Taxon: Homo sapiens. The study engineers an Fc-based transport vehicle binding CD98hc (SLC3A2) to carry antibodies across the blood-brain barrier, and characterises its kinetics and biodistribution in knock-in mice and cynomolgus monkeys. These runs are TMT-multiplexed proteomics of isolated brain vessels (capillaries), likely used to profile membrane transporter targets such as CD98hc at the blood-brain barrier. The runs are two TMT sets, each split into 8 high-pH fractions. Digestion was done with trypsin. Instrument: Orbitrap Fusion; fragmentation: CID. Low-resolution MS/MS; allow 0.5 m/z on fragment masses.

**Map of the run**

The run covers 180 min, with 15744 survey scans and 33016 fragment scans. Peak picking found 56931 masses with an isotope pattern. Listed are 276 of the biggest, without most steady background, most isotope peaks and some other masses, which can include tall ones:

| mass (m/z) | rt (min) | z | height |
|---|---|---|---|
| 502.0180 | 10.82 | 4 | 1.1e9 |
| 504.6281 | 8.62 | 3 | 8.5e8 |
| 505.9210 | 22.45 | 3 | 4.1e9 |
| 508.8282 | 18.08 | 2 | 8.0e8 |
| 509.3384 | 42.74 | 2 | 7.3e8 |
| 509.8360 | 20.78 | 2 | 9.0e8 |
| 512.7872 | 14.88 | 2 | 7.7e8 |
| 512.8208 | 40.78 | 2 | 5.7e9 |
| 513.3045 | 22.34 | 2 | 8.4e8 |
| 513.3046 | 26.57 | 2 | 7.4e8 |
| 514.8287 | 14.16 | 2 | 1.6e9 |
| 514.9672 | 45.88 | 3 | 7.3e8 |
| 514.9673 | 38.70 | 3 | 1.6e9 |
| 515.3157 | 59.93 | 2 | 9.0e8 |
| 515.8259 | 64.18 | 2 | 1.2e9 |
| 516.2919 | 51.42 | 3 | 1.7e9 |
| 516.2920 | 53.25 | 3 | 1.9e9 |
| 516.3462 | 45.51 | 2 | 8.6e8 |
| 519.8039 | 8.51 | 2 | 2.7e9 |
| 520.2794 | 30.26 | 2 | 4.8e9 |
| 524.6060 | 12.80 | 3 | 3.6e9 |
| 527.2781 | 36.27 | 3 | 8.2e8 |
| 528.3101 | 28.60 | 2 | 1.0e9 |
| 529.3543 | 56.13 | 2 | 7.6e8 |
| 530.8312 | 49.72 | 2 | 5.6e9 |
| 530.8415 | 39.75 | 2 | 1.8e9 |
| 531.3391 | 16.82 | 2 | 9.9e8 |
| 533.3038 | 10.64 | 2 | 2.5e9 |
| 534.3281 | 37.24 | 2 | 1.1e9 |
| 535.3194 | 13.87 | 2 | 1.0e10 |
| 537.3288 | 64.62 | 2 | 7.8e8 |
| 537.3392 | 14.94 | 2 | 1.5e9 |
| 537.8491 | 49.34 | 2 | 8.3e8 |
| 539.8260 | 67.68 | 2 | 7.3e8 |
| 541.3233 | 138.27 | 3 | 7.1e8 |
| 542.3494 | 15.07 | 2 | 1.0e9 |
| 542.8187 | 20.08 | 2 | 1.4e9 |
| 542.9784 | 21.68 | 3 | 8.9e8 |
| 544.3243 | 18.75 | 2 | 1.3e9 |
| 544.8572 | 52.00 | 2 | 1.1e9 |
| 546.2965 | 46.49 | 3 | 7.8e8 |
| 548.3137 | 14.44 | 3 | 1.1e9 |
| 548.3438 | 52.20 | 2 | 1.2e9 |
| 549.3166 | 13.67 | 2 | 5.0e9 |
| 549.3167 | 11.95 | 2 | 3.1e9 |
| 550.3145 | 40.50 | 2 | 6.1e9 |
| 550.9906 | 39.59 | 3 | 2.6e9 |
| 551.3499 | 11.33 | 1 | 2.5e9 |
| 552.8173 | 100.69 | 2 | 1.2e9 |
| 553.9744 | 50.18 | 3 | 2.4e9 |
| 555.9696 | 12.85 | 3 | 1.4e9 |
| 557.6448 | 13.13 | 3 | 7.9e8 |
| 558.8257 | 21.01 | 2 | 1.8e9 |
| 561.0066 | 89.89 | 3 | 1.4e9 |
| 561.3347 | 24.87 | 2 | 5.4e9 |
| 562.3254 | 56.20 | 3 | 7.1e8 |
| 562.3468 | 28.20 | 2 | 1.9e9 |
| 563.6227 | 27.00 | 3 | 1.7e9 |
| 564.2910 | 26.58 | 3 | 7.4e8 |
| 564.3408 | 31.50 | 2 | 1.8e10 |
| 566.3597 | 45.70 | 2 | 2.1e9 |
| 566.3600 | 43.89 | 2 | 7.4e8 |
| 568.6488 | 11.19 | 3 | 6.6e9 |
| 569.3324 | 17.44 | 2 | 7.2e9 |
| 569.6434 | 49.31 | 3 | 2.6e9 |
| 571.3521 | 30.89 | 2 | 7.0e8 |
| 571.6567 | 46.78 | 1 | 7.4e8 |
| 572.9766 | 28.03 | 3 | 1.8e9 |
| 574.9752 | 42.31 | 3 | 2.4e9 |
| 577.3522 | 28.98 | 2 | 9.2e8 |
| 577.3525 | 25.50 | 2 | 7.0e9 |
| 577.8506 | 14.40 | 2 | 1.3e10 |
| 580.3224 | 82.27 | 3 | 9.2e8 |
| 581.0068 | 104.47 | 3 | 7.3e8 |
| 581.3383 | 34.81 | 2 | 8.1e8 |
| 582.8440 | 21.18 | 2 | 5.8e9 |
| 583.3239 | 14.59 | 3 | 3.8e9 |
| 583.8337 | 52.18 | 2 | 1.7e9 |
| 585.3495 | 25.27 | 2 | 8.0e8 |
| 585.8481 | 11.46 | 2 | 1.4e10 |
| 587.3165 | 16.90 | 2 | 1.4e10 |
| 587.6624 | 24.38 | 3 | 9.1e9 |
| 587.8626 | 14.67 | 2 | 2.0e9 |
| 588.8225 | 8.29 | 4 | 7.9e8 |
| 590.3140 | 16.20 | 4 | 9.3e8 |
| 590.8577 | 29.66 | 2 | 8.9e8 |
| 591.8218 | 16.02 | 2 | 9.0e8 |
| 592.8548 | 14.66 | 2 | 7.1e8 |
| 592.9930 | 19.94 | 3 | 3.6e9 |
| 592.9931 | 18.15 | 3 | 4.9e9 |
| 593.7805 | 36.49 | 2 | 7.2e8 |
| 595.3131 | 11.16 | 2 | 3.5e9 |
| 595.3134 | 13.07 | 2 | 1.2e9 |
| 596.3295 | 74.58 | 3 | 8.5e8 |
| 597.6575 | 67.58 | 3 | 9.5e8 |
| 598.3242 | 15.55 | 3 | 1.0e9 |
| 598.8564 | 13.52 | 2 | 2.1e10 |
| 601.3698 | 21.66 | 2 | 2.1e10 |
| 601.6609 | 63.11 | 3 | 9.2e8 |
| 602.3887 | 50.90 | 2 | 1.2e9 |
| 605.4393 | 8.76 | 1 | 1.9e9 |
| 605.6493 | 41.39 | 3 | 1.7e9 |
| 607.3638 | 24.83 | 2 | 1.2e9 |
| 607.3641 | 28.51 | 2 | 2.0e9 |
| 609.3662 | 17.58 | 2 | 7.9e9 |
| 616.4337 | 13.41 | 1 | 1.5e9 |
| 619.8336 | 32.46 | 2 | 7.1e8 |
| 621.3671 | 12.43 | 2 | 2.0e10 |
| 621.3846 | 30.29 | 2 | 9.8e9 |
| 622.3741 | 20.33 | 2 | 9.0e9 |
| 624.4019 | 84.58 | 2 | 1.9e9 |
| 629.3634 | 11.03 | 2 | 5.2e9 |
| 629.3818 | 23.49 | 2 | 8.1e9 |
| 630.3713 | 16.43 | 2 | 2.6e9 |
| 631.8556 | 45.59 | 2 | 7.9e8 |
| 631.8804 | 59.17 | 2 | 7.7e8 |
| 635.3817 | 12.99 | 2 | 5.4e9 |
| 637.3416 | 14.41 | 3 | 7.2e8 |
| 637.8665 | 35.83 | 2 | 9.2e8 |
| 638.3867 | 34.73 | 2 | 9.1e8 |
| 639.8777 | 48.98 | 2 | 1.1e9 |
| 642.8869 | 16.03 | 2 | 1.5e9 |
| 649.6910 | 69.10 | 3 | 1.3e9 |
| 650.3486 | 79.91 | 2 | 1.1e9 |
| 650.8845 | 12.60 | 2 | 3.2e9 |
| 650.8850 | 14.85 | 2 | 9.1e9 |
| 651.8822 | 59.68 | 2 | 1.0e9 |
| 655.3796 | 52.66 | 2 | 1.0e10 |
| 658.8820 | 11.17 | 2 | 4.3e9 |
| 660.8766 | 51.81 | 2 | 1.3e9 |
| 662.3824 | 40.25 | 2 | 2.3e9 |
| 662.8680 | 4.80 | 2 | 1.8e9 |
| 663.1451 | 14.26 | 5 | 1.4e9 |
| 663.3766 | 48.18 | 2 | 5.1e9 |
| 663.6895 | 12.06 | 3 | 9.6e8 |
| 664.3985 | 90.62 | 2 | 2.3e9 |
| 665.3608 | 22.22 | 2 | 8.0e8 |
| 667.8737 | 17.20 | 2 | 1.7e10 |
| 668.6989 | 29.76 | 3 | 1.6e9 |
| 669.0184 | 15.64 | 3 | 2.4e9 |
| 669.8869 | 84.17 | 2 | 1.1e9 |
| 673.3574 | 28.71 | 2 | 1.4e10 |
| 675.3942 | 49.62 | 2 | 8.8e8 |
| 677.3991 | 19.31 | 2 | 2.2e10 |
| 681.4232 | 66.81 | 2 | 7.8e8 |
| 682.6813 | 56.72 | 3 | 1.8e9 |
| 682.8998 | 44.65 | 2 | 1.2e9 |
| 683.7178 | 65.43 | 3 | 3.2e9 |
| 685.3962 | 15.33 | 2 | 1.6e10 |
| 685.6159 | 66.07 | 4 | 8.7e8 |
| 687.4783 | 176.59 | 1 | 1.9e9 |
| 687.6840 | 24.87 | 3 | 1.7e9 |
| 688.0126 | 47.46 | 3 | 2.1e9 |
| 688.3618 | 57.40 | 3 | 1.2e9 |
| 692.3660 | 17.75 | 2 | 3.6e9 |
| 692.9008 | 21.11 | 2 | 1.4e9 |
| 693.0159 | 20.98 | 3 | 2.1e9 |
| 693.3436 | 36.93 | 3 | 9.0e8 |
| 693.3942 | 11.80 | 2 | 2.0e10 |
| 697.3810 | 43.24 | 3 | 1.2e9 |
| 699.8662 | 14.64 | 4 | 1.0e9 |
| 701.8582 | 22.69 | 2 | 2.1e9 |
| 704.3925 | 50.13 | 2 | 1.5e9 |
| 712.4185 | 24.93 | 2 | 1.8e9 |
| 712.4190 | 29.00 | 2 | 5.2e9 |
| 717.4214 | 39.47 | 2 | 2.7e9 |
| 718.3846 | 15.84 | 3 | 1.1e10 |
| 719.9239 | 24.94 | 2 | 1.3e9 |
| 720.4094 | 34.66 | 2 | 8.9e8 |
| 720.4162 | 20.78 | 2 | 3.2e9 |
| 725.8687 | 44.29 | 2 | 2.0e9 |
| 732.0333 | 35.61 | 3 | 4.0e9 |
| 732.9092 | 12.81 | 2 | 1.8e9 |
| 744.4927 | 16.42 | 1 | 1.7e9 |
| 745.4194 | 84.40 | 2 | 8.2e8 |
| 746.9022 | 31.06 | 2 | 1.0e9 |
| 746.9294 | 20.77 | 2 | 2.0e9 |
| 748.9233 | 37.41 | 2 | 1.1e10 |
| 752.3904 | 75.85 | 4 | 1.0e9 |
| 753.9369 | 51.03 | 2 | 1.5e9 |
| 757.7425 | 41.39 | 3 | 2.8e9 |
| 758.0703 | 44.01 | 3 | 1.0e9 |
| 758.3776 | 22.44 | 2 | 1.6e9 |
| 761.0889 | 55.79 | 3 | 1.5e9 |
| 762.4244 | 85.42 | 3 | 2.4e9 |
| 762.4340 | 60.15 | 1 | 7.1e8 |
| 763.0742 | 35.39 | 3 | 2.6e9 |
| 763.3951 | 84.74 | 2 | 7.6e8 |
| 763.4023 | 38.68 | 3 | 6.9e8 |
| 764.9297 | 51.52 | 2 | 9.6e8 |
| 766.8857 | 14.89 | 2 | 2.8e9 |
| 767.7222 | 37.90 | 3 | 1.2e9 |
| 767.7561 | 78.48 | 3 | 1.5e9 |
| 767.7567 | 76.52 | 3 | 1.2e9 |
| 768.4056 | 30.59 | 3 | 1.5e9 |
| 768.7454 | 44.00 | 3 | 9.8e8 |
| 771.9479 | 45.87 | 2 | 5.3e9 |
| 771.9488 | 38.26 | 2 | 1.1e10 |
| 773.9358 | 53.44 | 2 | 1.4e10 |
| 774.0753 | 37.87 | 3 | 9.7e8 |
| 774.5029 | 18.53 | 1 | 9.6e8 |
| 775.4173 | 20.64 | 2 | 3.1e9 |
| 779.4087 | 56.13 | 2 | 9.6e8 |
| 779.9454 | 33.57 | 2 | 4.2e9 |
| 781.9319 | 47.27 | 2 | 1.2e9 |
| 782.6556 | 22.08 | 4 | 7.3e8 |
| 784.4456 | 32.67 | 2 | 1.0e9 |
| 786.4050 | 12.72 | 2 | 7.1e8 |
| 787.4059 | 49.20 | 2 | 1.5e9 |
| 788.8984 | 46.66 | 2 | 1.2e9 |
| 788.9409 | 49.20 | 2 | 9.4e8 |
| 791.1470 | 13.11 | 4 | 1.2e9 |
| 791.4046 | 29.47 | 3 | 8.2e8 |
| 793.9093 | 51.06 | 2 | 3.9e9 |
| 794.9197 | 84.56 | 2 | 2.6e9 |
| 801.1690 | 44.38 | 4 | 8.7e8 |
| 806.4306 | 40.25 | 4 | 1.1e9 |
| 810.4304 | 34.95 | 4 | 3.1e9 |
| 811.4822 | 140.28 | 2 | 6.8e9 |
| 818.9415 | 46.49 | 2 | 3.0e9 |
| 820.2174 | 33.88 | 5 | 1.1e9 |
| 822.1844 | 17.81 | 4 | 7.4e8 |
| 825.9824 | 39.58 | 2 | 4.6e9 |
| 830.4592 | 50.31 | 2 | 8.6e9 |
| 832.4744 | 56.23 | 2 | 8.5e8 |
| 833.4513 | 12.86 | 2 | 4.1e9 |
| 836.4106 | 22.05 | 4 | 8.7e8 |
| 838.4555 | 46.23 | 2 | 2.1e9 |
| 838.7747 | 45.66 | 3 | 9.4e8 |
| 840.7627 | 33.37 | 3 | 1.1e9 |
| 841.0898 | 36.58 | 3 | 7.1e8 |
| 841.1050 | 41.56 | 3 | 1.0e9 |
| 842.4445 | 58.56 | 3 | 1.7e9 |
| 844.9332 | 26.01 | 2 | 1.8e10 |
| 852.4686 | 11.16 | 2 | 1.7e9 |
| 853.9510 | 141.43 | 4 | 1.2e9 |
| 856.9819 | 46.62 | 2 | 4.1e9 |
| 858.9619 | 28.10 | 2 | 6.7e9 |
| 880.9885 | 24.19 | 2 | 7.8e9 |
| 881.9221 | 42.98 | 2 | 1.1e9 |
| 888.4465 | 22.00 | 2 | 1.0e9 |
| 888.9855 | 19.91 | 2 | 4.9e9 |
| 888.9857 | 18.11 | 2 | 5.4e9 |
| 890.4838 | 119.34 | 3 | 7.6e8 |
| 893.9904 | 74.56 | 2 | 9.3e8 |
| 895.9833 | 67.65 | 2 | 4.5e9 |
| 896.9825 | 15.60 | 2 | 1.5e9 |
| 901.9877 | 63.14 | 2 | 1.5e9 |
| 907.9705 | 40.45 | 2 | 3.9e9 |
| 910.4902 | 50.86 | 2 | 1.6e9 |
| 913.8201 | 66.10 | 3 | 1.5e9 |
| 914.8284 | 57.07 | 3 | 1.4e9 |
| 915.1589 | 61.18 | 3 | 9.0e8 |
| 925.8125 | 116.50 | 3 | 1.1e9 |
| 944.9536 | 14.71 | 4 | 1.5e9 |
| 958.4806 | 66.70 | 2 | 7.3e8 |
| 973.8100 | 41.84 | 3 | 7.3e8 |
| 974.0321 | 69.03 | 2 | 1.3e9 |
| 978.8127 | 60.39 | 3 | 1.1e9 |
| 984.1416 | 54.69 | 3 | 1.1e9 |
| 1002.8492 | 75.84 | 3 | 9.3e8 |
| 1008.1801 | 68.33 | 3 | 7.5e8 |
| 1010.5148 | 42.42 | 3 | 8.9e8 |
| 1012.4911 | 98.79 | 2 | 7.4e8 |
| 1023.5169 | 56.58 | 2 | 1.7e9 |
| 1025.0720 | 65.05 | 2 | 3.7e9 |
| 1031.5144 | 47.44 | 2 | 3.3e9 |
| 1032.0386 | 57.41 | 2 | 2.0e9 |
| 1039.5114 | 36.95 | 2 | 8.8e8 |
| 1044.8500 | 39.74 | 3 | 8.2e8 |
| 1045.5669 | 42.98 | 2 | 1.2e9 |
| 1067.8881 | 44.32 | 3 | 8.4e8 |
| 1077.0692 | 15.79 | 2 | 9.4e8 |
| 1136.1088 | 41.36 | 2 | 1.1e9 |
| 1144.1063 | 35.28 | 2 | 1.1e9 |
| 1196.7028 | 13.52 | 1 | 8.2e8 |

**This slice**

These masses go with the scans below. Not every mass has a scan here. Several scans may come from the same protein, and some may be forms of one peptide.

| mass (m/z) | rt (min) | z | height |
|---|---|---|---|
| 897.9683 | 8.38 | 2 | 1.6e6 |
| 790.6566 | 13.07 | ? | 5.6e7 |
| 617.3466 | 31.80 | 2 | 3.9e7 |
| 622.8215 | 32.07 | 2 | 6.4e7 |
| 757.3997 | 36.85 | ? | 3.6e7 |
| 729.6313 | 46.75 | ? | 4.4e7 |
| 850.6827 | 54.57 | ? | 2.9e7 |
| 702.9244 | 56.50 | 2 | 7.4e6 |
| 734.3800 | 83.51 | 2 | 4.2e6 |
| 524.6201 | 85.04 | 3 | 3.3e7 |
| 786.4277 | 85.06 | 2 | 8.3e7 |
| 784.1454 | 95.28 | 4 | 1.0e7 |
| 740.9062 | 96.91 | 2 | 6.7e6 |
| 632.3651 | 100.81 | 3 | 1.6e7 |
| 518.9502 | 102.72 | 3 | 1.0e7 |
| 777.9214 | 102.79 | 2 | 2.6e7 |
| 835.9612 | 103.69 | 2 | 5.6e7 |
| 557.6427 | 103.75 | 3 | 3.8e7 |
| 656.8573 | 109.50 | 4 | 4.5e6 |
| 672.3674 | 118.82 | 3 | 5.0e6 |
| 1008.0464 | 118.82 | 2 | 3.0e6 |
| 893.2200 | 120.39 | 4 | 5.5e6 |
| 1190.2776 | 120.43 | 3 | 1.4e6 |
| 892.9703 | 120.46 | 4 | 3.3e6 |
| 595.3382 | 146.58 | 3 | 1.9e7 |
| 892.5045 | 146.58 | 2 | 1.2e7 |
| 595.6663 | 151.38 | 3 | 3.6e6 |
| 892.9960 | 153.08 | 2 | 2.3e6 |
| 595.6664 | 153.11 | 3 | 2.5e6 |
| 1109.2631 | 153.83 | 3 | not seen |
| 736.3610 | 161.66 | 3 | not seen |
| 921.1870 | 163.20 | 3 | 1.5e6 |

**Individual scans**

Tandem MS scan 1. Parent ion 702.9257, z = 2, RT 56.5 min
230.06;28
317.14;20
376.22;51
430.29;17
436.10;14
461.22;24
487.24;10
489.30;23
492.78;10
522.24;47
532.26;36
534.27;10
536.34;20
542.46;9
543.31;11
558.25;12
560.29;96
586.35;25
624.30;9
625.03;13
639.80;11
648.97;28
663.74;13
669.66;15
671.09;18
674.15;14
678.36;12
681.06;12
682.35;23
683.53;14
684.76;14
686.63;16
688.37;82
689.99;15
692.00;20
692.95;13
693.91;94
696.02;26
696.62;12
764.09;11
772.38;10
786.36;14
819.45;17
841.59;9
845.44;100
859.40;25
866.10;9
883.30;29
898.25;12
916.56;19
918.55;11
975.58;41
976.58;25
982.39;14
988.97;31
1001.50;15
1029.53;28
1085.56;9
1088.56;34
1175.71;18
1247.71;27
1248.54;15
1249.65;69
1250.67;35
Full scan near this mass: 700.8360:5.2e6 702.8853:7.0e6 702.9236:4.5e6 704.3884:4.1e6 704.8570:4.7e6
Call: [TMT6plex]-SLGVDSQIK[TMT6plex] - favoured, 80%
Annotated peaks:
ion	m/z
y1	376.22
y2	489.30
y5	819.45
y6	918.55
y7	975.58
y8	1088.56
b1	317.14
b2	430.29
b3	487.24
b4	586.35
b7	916.56
b8	1029.53
a8	1001.50
prec-H2O^2+	693.91
y7 isotope	976.58

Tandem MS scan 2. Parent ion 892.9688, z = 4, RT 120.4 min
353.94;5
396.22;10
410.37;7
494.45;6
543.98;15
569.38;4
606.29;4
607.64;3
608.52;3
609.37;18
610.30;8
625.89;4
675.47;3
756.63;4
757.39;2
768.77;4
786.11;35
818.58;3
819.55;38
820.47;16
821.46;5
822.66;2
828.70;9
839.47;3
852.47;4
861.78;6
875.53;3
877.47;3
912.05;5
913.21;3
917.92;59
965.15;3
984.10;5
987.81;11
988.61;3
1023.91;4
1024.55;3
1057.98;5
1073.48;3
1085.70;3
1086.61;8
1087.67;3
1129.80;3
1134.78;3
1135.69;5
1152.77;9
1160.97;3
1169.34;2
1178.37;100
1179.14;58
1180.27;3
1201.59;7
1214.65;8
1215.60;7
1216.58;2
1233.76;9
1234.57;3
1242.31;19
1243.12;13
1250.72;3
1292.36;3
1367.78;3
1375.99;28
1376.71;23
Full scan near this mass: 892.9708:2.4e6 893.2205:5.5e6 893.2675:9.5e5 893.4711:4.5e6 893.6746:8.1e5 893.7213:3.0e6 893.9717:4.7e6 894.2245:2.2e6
Call: [TMT6plex]-GPPQPLPAVQPSGPINMEETRPEGSYFSK[TMT6plex] - probable, 90%
Annotated peaks:
ion	m/z
y18^2+	1129.80
y19^2+	1178.37
y19^3+	786.11
y20^2+	1242.31
y20^3+	828.70
y23^2+	1375.99
y23^3+	917.92
b4	609.37
b6	819.55
b9	1086.61
b9^2+	543.98
b10	1214.65
b20^2+	1135.69
y25^3+ or b8	987.81
b6 isotope	820.47
b9 isotope	1087.67
b10 isotope	1215.60

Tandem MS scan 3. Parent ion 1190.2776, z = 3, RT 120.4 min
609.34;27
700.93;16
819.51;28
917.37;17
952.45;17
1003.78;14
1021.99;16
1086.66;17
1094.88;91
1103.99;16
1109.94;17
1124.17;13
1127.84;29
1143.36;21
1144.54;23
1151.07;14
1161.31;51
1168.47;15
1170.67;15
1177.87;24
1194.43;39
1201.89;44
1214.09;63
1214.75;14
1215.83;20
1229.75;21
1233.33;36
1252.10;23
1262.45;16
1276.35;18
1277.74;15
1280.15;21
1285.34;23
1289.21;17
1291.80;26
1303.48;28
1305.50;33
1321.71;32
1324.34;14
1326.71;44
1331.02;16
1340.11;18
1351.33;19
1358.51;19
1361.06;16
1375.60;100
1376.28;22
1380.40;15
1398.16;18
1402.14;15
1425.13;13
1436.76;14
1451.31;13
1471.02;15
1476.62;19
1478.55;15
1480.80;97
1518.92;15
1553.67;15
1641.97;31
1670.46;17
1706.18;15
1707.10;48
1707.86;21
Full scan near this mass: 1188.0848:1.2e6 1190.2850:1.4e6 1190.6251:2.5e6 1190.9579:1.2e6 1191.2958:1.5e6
Same neutral mass as scan 2, at another charge and at about the same time. The peaks in common include that scan's b4, b6, b9, b10 and y23^2+.
Call: [TMT6plex]-GPPQPLPAVQPSGPINMEETRPEGSYFSK[TMT6plex] - probable, 90%
Annotated peaks:
ion	m/z
y6	917.37
y8	1143.36
y10^2+	700.93
y14^2+	952.45
y21^2+	1291.80
y23^2+	1375.60
y28^2+	1641.97
y28^3+	1094.88
b4	609.34
b6	819.51
b9	1086.66
b10	1214.75
b21^2+	1214.09
b22^2+	1262.45
b23^2+	1326.71
b27^2+	1553.67
y20-H2O^2+	1233.33

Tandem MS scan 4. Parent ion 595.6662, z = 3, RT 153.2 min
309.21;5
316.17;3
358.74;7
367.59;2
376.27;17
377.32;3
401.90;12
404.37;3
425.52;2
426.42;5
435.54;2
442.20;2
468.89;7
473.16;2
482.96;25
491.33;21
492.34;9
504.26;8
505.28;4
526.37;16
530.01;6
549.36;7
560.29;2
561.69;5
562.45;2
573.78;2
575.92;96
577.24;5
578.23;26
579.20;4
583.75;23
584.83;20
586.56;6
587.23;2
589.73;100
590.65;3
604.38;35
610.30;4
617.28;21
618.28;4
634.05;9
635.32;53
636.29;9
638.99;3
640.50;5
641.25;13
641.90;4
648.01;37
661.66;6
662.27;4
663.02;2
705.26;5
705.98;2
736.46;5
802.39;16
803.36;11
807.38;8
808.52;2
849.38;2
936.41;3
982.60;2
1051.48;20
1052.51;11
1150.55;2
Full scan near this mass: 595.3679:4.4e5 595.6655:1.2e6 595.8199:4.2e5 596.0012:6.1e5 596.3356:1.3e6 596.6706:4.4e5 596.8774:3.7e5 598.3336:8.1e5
Call: [TMT6plex]-LVFFAEDVGSN[Deamidated]K[TMT6plex] - secure, 99%
Annotated peaks:
ion	m/z
y1	376.27
y2	491.33
y3	578.23
y4	635.32
y6	849.38
b2	442.20
b4	736.46
b5	807.38
b6	936.41
b6^2+	468.89
b7	1051.48
b7^2+	526.37
b8	1150.55
b8^2+	575.92
b9^2+	604.38
b10^2+	648.01
y3-H2O	560.29
y4-H2O	617.28
prec-H2O^3+	589.73
y1 isotope	377.32
y2 isotope	492.34
y3 isotope	579.20
y4 isotope	636.29
b5 isotope	808.52
b7 isotope	1052.51

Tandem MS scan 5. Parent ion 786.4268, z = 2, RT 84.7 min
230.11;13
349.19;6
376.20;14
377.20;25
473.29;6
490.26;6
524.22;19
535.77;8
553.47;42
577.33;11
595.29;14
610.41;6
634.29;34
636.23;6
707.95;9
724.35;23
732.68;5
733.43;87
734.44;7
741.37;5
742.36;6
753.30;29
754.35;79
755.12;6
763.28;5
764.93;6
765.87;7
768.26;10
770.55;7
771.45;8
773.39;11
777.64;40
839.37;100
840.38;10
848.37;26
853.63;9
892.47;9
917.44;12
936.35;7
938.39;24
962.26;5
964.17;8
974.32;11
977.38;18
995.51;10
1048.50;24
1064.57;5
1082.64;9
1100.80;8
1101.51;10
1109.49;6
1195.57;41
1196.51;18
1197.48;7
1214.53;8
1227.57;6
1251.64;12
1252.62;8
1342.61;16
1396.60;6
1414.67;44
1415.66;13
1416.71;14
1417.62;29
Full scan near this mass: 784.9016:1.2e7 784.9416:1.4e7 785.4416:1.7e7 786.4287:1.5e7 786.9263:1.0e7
Call: [TMT6plex]-FFAEDVGSNK[TMT6plex] - secure, 99%
Annotated peaks:
ion	m/z
y1	376.20
y2	490.26
y3	577.33
y4	634.29
y5	733.43
y6	848.37
y7	977.38
y8	1048.50
y9	1195.57
b1	377.20
b2	524.22
b3	595.29
b4	724.35
b5	839.37
b6	938.39
b7	995.51
y2-NH3	473.29
b8-H2O	1064.57
a1	349.19
prec-H2O^2+	777.64
y5 isotope	734.44
b5 isotope	840.38

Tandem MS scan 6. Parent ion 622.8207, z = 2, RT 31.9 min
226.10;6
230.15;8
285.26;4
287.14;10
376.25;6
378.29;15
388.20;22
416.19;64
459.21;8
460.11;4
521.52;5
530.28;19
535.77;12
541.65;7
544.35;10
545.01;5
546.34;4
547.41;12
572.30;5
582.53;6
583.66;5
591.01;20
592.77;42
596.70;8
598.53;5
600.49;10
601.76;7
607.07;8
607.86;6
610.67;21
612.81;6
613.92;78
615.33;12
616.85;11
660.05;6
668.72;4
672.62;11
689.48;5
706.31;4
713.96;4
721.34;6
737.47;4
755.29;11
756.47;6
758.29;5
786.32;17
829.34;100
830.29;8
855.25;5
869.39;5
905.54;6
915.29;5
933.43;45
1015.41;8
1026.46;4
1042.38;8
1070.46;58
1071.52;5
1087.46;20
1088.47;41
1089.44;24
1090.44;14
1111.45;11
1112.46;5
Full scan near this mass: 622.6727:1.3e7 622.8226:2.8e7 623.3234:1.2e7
Call: [TMT6plex]-GEPSWFHR - probable, 95%
Annotated peaks:
ion	m/z
y3	459.21
y6	829.34
b1	287.14
b2	416.19
b5	786.32
b6	933.43
b7	1070.46
b7^2+	535.77
a2	388.20
a4	572.30
prec-H2O^2+	613.92
y6 isotope	830.29
b7 isotope	1071.52

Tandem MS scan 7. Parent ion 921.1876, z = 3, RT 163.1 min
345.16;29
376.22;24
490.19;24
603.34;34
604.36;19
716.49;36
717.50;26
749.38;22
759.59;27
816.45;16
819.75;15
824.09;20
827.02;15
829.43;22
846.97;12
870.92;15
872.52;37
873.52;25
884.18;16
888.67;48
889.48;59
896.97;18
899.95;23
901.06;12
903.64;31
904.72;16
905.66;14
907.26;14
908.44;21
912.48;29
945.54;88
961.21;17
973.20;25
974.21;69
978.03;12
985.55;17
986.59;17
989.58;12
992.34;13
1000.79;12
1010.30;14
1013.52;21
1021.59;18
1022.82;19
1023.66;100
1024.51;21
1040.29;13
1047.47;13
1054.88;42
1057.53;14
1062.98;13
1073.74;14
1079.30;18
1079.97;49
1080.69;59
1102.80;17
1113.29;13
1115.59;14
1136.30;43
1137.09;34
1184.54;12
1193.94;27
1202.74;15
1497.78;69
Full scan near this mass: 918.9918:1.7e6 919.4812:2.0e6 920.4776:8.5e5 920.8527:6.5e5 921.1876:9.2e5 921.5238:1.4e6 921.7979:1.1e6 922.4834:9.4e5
Call: [TMT6plex]-K[TMT6plex]GDEVQ[Deamidated]C[Carbamidomethyl]EIEELGVIINK[TMT6plex] - outside chance, 15% or [TMT6plex]-K[TMT6plex]GDEVQC[Carbamidomethyl]EIEELGVIINK[TMT6plex] with an M+1 precursor - outside chance, 15%
Annotated peaks for the leading candidate:
ion	m/z
y1	376.22
y2	490.19
y3	603.34
y4	716.49
y6	872.52
y7	985.55
b12^2+	945.54
b13^2+	974.21
b14^2+	1023.66
b15^2+	1079.97
b16^2+	1136.30
b17-H2O^2+	1184.54
y6 isotope	873.52

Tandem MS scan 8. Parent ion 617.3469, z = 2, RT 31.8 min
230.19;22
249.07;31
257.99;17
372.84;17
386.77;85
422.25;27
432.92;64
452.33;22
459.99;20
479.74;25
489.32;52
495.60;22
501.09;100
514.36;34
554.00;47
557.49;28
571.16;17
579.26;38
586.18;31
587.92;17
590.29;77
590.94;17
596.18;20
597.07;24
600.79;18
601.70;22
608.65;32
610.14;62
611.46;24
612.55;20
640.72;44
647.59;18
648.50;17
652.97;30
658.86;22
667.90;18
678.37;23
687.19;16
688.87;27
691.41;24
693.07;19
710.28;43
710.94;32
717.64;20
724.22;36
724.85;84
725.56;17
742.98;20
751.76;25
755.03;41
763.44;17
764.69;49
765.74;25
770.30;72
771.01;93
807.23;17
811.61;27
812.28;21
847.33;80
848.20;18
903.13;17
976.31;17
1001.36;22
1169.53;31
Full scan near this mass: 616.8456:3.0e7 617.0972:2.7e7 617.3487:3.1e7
Call: unassigned

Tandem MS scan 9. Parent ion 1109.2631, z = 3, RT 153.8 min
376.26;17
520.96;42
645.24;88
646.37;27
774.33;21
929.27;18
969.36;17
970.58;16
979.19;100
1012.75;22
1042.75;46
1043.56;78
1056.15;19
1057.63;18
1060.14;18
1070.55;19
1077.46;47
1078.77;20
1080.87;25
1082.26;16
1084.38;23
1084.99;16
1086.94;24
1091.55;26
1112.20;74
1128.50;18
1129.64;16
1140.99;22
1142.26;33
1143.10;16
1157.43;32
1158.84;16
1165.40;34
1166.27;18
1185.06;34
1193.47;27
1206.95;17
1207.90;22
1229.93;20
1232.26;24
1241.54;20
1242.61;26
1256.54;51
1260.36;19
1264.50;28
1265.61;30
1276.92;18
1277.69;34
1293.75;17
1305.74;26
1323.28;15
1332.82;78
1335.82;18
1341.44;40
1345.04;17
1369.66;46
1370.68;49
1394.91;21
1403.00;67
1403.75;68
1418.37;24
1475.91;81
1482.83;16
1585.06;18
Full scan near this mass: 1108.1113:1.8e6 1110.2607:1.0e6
Call: [TMT6plex]-SVNDQ[Deamidated]PSGNLPFLK[TMT6plex]PDDIQYFDK[TMT6plex] - uncertain, 45% or [TMT6plex]-SVN[Deamidated]DQPSGNLPFLK[TMT6plex]PDDIQYFDK[TMT6plex] - outside chance, 25% or [TMT6plex]-SVNDQPSGN[Deamidated]LPFLK[TMT6plex]PDDIQYFDK[TMT6plex] - outside chance, 20% or [TMT6plex]-SVNDQPSGNLPFLK[TMT6plex]PDDIQ[Deamidated]YFDK[TMT6plex] - outside chance, 5%
These differ only in where the modification sits.
Annotated peaks for the leading candidate:
ion	m/z
y1	376.26
y5	929.27
y7	1157.43
y9	1369.66
y16^2+	1185.06
y18^2+	1276.92
y19^2+	1341.44
b4	645.24
b5	774.33
b10	1242.61
b14^2+	979.19
b16^2+	1084.99
b20^2+	1345.04
b21^2+	1418.37
b22^2+	1475.91
b20-H2O^2+	1335.82
y13^2+ or y6	1042.75
b4 isotope	646.37
y9 isotope	1370.68

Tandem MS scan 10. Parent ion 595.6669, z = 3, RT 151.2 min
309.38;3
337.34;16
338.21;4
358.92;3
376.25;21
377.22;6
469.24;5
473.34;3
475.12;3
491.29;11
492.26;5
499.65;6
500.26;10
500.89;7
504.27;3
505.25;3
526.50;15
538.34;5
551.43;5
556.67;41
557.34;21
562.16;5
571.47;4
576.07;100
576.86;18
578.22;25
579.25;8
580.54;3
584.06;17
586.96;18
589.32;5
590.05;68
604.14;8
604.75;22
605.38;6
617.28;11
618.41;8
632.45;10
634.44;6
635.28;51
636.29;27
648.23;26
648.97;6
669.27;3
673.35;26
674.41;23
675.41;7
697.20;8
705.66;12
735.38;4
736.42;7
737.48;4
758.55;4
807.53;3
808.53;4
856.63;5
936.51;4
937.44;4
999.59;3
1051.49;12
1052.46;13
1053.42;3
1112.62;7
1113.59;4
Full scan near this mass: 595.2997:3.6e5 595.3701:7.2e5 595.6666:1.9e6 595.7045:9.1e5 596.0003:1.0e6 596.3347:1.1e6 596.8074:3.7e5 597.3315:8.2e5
Same precursor as scan 4, but 2 min earlier. Recurring here: that scan's b7^2+, b8^2+, b9^2+, b10^2+, y1, y2, y3 and y4.
Call: [TMT6plex]-LVFFAEDVGSN[Deamidated]K[TMT6plex] - secure, 98%
Annotated peaks:
ion	m/z
y1	376.25
y2	491.29
y3	578.22
y4	635.28
b3	589.32
b4	736.42
b5	807.53
b6	936.51
b7	1051.49
b7^2+	526.50
b8^2+	576.07
b9^2+	604.75
b10^2+	648.23
b11^2+	705.66
y4-H2O	617.28
y1 isotope	377.22
y3 isotope	579.25
y4 isotope	636.29
b4 isotope	737.48

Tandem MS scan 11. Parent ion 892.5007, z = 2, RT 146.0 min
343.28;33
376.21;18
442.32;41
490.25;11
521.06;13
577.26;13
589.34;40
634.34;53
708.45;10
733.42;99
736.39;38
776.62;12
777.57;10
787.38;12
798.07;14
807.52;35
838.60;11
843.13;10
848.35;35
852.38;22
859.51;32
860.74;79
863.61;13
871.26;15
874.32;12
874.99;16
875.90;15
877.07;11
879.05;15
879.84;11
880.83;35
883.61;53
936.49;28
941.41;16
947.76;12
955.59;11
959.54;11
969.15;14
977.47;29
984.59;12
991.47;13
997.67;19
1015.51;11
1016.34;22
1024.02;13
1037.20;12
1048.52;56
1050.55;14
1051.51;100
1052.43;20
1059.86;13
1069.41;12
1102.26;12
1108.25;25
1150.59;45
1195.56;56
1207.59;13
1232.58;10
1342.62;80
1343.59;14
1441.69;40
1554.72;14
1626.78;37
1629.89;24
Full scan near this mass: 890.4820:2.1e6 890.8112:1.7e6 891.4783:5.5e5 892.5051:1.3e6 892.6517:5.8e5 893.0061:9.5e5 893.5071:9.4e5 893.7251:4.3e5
Against scan 4, this peptide measures about 0.99 Da lighter. Recurring here: scan 4's b2, b4, b5, b6, b7, b8 and y1.
Call: [TMT6plex]-LVFFAEDVGSNK[TMT6plex] - secure, 99%
Annotated peaks:
ion	m/z
y1	376.21
y2	490.25
y3	577.26
y4	634.34
y5	733.42
y6	848.35
y7	977.47
y8	1048.52
y9	1195.56
y10	1342.62
y11	1441.69
b1	343.28
b2	442.32
b3	589.34
b4	736.39
b5	807.52
b6	936.49
b7	1051.51
b8	1150.59
b9	1207.59
a4	708.45
prec-H2O^2+	883.61
b7 isotope	1052.43
y10 isotope	1343.59

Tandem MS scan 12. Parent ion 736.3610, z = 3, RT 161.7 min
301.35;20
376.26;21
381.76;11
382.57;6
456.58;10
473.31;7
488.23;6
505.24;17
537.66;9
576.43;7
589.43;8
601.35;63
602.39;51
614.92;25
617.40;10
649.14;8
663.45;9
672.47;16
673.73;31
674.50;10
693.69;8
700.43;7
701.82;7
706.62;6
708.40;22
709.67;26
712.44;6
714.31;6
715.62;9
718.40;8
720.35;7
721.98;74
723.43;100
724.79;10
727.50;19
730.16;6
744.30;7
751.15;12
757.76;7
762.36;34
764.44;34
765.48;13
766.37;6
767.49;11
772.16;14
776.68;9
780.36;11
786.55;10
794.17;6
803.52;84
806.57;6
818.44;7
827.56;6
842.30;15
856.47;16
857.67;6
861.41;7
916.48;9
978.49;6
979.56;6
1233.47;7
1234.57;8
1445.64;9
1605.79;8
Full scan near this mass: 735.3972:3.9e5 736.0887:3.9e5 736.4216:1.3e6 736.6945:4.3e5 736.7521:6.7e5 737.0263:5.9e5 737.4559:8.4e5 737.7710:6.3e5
Call: [TMT6plex]-FSSEC[Carbamidomethyl]FMDLVC[Carbamidomethyl]PEK[TMT6plex] - secure, 99%
Annotated peaks:
ion	m/z
y1	376.26
y2	505.24
y4	762.36
y4^2+	381.76
y5	861.41
y10^2+	764.44
b8	1233.47
b8^2+	617.40
b9^2+	673.73
b10	1445.64
b10^2+	723.43
b11	1605.79
b11^2+	803.52
y4-H2O	744.30
b10-H2O^2+	714.31

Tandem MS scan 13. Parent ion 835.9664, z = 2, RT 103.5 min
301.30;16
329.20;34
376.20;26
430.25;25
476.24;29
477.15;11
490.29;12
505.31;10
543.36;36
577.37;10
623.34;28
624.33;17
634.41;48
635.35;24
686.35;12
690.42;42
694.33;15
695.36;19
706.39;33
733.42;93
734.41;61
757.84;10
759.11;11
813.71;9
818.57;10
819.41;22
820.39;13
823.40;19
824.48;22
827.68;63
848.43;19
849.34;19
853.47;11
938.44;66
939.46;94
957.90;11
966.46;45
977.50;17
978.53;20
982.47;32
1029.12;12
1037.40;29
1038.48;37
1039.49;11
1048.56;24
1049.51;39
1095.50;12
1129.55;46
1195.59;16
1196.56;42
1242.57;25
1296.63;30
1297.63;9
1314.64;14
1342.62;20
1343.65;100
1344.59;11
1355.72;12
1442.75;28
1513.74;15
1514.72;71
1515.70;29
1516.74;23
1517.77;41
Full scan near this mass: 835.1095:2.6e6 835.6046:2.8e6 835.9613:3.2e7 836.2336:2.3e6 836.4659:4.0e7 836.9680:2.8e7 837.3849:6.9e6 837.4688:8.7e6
Compared with scan 5, the neutral mass is about 99.08 Da heavier. Recurring here: scan 5's y2, y3, y4, y5, y6, y7, y8 and y9. Shifted by that mass: scan 5's b1 to 476.24 (b2 here), b2 to 623.34 (b3 here), b3 to 694.33 (b4 here), b4 to 823.40 (b5 here), b5 to 938.44 (b6 here).
Call: [TMT6plex]-VFFAEDVGSNK[TMT6plex] - probable, 90%
Annotated peaks:
ion	m/z
y1	376.20
y2	490.29
y3	577.37
y4	634.41
y5	733.42
y6	848.43
y7	977.50
y8	1048.56
y9	1195.59
y10	1342.62
b1	329.20
b2	476.24
b3	623.34
b4	694.33
b5	823.40
b6	938.44
b7	1037.40
a1	301.30
b2 isotope	477.15
y4 isotope	635.35

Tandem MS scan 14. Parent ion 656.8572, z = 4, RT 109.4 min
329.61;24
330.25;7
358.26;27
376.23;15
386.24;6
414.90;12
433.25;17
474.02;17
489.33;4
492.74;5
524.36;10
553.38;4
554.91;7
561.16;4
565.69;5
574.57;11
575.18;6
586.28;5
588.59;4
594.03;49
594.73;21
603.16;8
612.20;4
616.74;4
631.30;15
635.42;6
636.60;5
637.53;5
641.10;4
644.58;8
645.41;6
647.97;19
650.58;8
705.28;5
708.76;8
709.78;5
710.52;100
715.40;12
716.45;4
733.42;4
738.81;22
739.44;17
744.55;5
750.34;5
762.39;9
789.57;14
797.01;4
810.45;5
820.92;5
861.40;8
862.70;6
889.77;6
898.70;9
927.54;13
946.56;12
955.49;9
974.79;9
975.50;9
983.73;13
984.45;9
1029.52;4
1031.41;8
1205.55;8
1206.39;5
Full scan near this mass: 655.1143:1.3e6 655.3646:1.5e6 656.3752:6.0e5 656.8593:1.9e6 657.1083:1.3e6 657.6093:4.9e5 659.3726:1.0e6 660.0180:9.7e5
Call: no peptide assigned

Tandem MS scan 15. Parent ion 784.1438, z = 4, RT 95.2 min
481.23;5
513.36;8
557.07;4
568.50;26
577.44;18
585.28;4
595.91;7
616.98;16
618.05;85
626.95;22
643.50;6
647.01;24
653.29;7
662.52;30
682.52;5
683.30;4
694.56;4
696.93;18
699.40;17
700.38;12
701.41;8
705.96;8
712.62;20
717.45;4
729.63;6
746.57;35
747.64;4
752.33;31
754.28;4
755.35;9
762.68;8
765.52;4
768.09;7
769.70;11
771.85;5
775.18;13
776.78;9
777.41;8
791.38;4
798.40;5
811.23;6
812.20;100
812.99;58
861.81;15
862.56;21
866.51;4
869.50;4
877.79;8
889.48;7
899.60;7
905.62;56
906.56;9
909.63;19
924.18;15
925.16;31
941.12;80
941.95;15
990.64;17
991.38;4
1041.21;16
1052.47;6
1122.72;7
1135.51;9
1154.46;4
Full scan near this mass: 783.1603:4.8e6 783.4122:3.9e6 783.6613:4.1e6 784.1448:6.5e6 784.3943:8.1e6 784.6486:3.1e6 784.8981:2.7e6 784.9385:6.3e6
Call: [TMT6plex]-VALSEC[Carbamidomethyl]YTVASVAEMPQNYRPHPQR with an M+1 precursor - probable, 90%
Annotated peaks:
ion	m/z
y10^2+	647.01
y11^2+	712.62
y12^2+	776.78
y13^2+	812.20
y14^2+	861.81
y15^2+	905.62
y16^2+	941.12
y17^2+	990.64
y18^2+	1041.21
y19^2+	1122.72
b3	513.36
b5	729.63
b6	889.48
b7	1052.47
b8^2+	577.44
b10^2+	662.52
b12^2+	755.35
b8-H2O	1135.51
b12-H2O^2+	746.57

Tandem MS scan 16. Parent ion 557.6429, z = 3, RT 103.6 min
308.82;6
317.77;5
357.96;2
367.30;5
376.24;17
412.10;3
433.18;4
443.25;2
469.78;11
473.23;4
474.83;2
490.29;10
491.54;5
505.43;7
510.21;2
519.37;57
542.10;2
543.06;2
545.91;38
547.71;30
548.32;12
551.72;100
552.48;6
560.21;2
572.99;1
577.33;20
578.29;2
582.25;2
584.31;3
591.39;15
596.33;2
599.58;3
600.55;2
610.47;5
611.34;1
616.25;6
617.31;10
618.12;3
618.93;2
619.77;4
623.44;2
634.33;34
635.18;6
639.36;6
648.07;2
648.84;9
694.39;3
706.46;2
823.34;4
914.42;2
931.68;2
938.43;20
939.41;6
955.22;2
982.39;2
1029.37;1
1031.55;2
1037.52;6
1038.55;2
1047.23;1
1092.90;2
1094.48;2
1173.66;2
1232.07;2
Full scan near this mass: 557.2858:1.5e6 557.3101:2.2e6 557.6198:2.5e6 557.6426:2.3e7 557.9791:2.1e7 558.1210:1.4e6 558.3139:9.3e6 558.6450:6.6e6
Same neutral mass as scan 13, at another charge and at about the same time. The peaks in common include that scan's b4, b5, b6, b7, y1, y2, y3 and y4.
Call: [TMT6plex]-VFFAEDVGSNK[TMT6plex] - secure, 99%
Annotated peaks:
ion	m/z
y1	376.24
y2	490.29
y3	577.33
y4	634.33
y4^2+	317.77
y5^2+	367.30
b4	694.39
b5	823.34
b6	938.43
b6^2+	469.78
b7	1037.52
b7^2+	519.37
b8^2+	547.71
b9^2+	591.39
y2-NH3	473.23
y4-H2O	616.25
y4-NH3	617.31
b7-H2O^2+	510.21
b9-H2O^2+	582.25
b10-H2O^2+	639.36
prec-H2O^3+	551.72
y3 isotope	578.29
y4-NH3 isotope	618.12
y4 isotope	635.18
b6 isotope	939.41
b7 isotope	1038.55

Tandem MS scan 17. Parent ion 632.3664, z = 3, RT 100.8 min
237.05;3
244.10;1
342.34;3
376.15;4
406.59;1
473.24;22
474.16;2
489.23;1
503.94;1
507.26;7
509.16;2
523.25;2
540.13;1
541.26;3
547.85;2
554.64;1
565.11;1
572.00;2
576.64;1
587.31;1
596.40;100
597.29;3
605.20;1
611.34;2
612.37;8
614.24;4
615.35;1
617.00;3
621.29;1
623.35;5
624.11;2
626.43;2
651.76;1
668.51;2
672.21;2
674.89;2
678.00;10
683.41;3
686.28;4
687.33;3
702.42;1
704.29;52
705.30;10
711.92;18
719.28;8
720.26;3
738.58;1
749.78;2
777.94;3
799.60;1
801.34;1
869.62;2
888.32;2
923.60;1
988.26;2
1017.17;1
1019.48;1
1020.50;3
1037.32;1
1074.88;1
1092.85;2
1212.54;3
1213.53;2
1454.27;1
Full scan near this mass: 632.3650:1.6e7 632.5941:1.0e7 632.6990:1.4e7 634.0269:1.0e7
Call: LINSLYPPGQEPIPK[TMT6plex] - secure, 99%
Annotated peaks:
ion	m/z
y1	376.15
y2	473.24
y2^2+	237.05
y4	683.41
y4^2+	342.34
y8^2+	547.85
y9^2+	596.40
y10^2+	678.00
y12^2+	777.94
b5	541.26
b6	704.29
b7	801.34
b11	1212.54
b13^2+	711.92
b6-H2O	686.28
y2 isotope	474.16
b6 isotope	705.30
b11 isotope	1213.53

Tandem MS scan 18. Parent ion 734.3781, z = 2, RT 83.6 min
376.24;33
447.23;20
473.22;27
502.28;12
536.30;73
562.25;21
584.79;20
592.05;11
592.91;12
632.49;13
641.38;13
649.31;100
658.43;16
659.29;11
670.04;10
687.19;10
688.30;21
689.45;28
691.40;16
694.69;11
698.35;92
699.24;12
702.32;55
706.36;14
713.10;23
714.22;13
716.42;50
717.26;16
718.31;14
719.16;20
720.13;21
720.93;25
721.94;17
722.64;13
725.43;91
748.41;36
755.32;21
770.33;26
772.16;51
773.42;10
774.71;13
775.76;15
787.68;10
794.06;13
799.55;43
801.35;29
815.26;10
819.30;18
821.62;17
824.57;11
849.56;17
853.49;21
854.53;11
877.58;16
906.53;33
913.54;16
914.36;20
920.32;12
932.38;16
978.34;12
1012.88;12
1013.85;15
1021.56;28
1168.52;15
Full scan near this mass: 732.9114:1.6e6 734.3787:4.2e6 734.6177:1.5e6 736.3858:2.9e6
Call: WLM[Oxidation]DGTVLC[Carbamidomethyl]K[TMT6plex] - secure, 99%
Annotated peaks:
ion	m/z
y1	376.24
y2	536.30
y3	649.31
y4	748.41
y5	849.56
y6	906.53
y7	1021.56
y8	1168.52
y8^2+	584.79
y9^2+	641.38
b3	447.23
b4	562.25
b7	819.30
b8	932.38
b6-H2O	702.32
b7-H2O	801.35
b8-H2O	914.36
prec-H2O^2+	725.43

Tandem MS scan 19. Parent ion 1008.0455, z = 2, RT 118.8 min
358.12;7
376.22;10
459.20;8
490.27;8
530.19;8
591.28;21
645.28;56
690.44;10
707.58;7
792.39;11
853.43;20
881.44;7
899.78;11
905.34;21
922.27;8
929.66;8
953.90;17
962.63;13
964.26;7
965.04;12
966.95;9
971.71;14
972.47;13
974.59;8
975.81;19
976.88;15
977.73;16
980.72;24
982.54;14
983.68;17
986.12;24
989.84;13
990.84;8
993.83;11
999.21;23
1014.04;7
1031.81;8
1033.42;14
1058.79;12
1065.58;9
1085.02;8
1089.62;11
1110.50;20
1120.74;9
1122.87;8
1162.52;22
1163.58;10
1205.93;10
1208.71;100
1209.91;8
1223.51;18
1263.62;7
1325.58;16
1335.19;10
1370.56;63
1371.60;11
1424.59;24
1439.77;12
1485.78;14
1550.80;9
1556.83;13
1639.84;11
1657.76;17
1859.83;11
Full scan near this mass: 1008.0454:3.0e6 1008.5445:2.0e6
Call: [TMT6plex]-QTADFLQEYVTNK[TMT6plex] - secure, 99%
Annotated peaks:
ion	m/z
y1	376.22
y2	490.27
y3	591.28
y4	690.44
y5	853.43
y6	982.54
y7	1110.50
y8	1223.51
y9	1370.56
y10	1485.78
y11	1556.83
y12	1657.76
b1	358.12
b2	459.20
b3	530.19
b4	645.28
b5	792.39
b6	905.34
b7	1033.42
b8	1162.52
b9	1325.58
b10	1424.59
b12 or y12-H2O	1639.84
prec-H2O^2+	999.21
b8 isotope	1163.58
y9 isotope	1371.60

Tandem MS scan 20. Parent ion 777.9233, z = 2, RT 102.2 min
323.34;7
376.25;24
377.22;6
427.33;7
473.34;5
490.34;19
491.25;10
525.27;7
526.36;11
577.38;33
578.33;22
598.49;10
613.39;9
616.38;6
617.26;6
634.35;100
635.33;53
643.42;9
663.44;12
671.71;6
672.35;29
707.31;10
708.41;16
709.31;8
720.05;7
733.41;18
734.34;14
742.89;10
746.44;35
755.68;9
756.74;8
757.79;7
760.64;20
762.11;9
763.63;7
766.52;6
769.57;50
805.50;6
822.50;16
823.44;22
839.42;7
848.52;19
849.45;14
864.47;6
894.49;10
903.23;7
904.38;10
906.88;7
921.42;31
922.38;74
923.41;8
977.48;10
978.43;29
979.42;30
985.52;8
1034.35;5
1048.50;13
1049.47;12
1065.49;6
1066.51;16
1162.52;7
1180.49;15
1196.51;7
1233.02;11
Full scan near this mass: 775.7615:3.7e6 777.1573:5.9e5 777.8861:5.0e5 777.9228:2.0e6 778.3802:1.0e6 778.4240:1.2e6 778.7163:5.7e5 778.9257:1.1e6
Against scan 11, the neutral mass is about 229.15 Da lighter. Shared peaks include scan 11's y1, y2, y3, y4, y5, y6, y7 and y8. Moved by the same mass: scan 11's b5 to 578.33, b6 to 707.31, b7 to 822.50, b8 to 921.42, b9 to 978.43.
Call: LVFFAEDVGSNK[TMT6plex] - secure, 99%
Annotated peaks:
ion	m/z
y1	376.25
y2	490.34
y3	577.38
y4	634.35
y5	733.41
y6	848.52
y7	977.48
y8	1048.50
y9^2+	598.49
b5	578.33
b6	707.31
b7	822.50
b8	921.42
b9	978.43
b10	1065.49
y2-NH3	473.34
y4-H2O	616.38
b11-NH3	1162.52
y1 isotope	377.22
y4 isotope	635.33

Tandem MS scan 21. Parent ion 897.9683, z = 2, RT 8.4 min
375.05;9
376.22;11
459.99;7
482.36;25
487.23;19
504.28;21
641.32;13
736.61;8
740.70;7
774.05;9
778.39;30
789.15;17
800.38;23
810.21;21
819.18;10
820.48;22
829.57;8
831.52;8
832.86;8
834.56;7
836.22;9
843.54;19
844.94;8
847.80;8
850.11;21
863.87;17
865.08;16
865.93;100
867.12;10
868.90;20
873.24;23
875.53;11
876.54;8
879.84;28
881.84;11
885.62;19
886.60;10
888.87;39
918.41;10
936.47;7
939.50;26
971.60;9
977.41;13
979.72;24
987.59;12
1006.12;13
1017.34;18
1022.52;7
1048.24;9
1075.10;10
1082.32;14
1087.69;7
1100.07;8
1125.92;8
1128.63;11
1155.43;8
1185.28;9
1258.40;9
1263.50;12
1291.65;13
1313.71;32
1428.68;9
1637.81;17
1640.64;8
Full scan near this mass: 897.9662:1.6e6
Call: [TMT6plex]-HDSGYEVHHQK[TMT6plex] - secure, 99%
Annotated peaks:
ion	m/z
y1	376.22
y2	504.28
y3	641.32
y4	778.39
y9	1313.71
y10	1428.68
b2	482.36
b5	789.15
b6	918.41
b6^2+	459.99
b7	1017.34
b9	1291.65
y2-NH3	487.23
prec-H2O^2+	888.87

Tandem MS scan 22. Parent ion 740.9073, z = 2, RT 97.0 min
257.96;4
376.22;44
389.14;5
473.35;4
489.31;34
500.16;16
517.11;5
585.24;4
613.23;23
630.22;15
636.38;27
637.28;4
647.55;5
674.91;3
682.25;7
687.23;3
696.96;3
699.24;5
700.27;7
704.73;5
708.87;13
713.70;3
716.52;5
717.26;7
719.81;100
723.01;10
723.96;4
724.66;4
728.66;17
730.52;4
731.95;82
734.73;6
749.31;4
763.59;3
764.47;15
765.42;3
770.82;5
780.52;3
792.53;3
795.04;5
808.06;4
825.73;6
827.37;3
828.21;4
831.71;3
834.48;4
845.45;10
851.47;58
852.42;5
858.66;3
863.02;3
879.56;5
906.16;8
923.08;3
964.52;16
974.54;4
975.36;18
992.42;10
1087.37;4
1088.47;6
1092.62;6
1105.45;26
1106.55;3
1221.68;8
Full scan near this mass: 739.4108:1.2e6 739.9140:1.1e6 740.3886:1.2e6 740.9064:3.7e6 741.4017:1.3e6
Call: QMEQISQFLK[TMT6plex] - secure, 99%
Annotated peaks:
ion	m/z
y1	376.22
y2	489.31
y3	636.38
y4	764.47
y5	851.47
y6	964.52
y7	1092.62
y8	1221.68
b3	389.14
b4	517.11
b5	630.22
b6	717.26
b7	845.45
b8	992.42
b9	1105.45
y5-NH3	834.48
b4-NH3	500.16
b5-NH3	613.23
b6-H2O	699.24
b6-NH3	700.27
b7-H2O	827.37
b7-NH3	828.21
b8-NH3	975.36
b9-NH3	1088.47
prec-H2O^2+	731.95
y3 isotope	637.28
y4 isotope	765.42
y5 isotope	852.42
b9 isotope	1106.55

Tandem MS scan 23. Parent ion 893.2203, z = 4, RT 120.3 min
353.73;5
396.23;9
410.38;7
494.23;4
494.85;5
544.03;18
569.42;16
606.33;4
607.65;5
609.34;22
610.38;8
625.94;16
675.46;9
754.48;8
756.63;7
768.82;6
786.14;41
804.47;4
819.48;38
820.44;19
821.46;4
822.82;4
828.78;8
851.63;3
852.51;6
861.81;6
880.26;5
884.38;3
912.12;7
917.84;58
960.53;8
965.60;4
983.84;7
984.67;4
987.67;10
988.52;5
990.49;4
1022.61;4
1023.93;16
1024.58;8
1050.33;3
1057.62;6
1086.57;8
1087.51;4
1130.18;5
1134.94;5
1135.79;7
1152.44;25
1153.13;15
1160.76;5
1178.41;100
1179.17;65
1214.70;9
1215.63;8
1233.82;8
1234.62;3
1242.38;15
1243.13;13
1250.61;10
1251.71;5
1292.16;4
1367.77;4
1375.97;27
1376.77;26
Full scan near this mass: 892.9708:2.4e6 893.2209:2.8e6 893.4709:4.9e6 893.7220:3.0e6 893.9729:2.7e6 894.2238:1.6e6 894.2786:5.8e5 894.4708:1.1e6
Call: [TMT6plex]-GPPQPLPAVQPSGPINMEETRPEGSYFSK[TMT6plex] with an M+1 precursor - favoured, 80% or [TMT6plex]-GPPQPLPAVQPSGPIN[Deamidated]MEETRPEGSYFSK[TMT6plex] - outside chance, 5%
The extra dalton could be deamidation or an isotope peak.
Annotated peaks for the leading candidate:
ion	m/z
y16^2+	1057.62
y19^2+	1178.41
y19^3+	786.14
y20^2+	1242.38
y23^2+	1375.97
y23^3+	917.84
b4	609.34
b6	819.48
b8	987.67
b9^2+	544.03
b10	1214.70
b20^2+	1135.79
b6 isotope	820.44
b8 isotope	988.52
b10 isotope	1215.63

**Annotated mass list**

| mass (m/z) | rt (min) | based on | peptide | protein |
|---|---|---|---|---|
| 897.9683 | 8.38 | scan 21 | [TMT6plex]-HDSGYEVHHQK[TMT6plex] | APP |
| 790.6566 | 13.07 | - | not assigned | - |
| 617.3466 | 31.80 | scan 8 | not assigned | - |
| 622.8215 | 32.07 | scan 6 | [TMT6plex]-GEPSWFHR | TAGLN3 |
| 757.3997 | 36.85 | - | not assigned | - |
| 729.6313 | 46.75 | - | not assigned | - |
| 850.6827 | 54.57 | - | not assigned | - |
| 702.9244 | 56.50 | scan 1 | [TMT6plex]-SLGVDSQIK[TMT6plex] (uncertain) | PLAA, if the peptide is right |
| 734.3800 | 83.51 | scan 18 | WLM[Oxidation]DGTVLC[Carbamidomethyl]K[TMT6plex] | TAGLN3 |
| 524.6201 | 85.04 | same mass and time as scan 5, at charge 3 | [TMT6plex]-FFAEDVGSNK[TMT6plex] | APP |
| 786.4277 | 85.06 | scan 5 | [TMT6plex]-FFAEDVGSNK[TMT6plex] | APP |
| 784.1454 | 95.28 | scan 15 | [TMT6plex]-VALSEC[Carbamidomethyl]YTVASVAEMPQNYRPHPQR with an M+1 precursor | TRIM25 |
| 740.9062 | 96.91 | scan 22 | QMEQISQFLK[TMT6plex] | TAGLN3 |
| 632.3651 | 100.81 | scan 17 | LINSLYPPGQEPIPK[TMT6plex] | TAGLN3 |
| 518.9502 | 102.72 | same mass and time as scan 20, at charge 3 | LVFFAEDVGSNK[TMT6plex] | APP |
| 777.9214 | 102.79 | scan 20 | LVFFAEDVGSNK[TMT6plex] | APP |
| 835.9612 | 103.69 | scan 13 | [TMT6plex]-VFFAEDVGSNK[TMT6plex] | APP |
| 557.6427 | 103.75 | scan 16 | [TMT6plex]-VFFAEDVGSNK[TMT6plex] | APP |
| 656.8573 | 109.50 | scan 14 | not assigned | - |
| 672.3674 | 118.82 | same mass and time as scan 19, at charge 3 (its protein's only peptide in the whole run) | [TMT6plex]-QTADFLQEYVTNK[TMT6plex] | AKAP8L (rests on one peptide) |
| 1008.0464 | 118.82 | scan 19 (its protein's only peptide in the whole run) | [TMT6plex]-QTADFLQEYVTNK[TMT6plex] | AKAP8L (rests on one peptide) |
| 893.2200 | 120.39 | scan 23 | [TMT6plex]-GPPQPLPAVQPSGPINMEETRPEGSYFSK[TMT6plex] with an M+1 precursor (uncertain) | PALM2AKAP2 |
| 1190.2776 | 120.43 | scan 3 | [TMT6plex]-GPPQPLPAVQPSGPINMEETRPEGSYFSK[TMT6plex] | PALM2AKAP2 |
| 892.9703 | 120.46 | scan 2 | [TMT6plex]-GPPQPLPAVQPSGPINMEETRPEGSYFSK[TMT6plex] | PALM2AKAP2 |
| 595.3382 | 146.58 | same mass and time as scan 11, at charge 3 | [TMT6plex]-LVFFAEDVGSNK[TMT6plex] | APP |
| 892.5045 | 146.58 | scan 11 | [TMT6plex]-LVFFAEDVGSNK[TMT6plex] | APP |
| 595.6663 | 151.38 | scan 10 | [TMT6plex]-LVFFAEDVGSN[Deamidated]K[TMT6plex] | APP |
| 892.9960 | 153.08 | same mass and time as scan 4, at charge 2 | [TMT6plex]-LVFFAEDVGSN[Deamidated]K[TMT6plex] | APP |
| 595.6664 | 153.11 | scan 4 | [TMT6plex]-LVFFAEDVGSN[Deamidated]K[TMT6plex] | APP |
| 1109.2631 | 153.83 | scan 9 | [TMT6plex]-SVNDQ[Deamidated]PSGNLPFLK[TMT6plex]PDDIQYFDK[TMT6plex] (site uncertain) | SF3B1 |
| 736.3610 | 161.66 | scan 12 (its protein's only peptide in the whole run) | [TMT6plex]-FSSEC[Carbamidomethyl]FMDLVC[Carbamidomethyl]PEK[TMT6plex] | SLIT3 (rests on one peptide) |
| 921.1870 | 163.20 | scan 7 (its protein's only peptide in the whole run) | [TMT6plex]-K[TMT6plex]GDEVQ[Deamidated]C[Carbamidomethyl]EIEELGVIINK[TMT6plex] (only a guess) | FAHD2B (or a close relative), if the peptide is right (rests on one peptide) |

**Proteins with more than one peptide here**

- Scans 4, 5, 10, 11, 13, 16, 20 and 21: 4 peptides of Amyloid-beta precursor protein (APP, P05067). These scans cover residues 677-699 of its 770 residues.
- Scans 6, 17, 18 and 22: 4 peptides of Transgelin-3 (TAGLN3, Q9UI15). These scans cover residues 55-79, 89-98 and 146-153 of its 199 residues.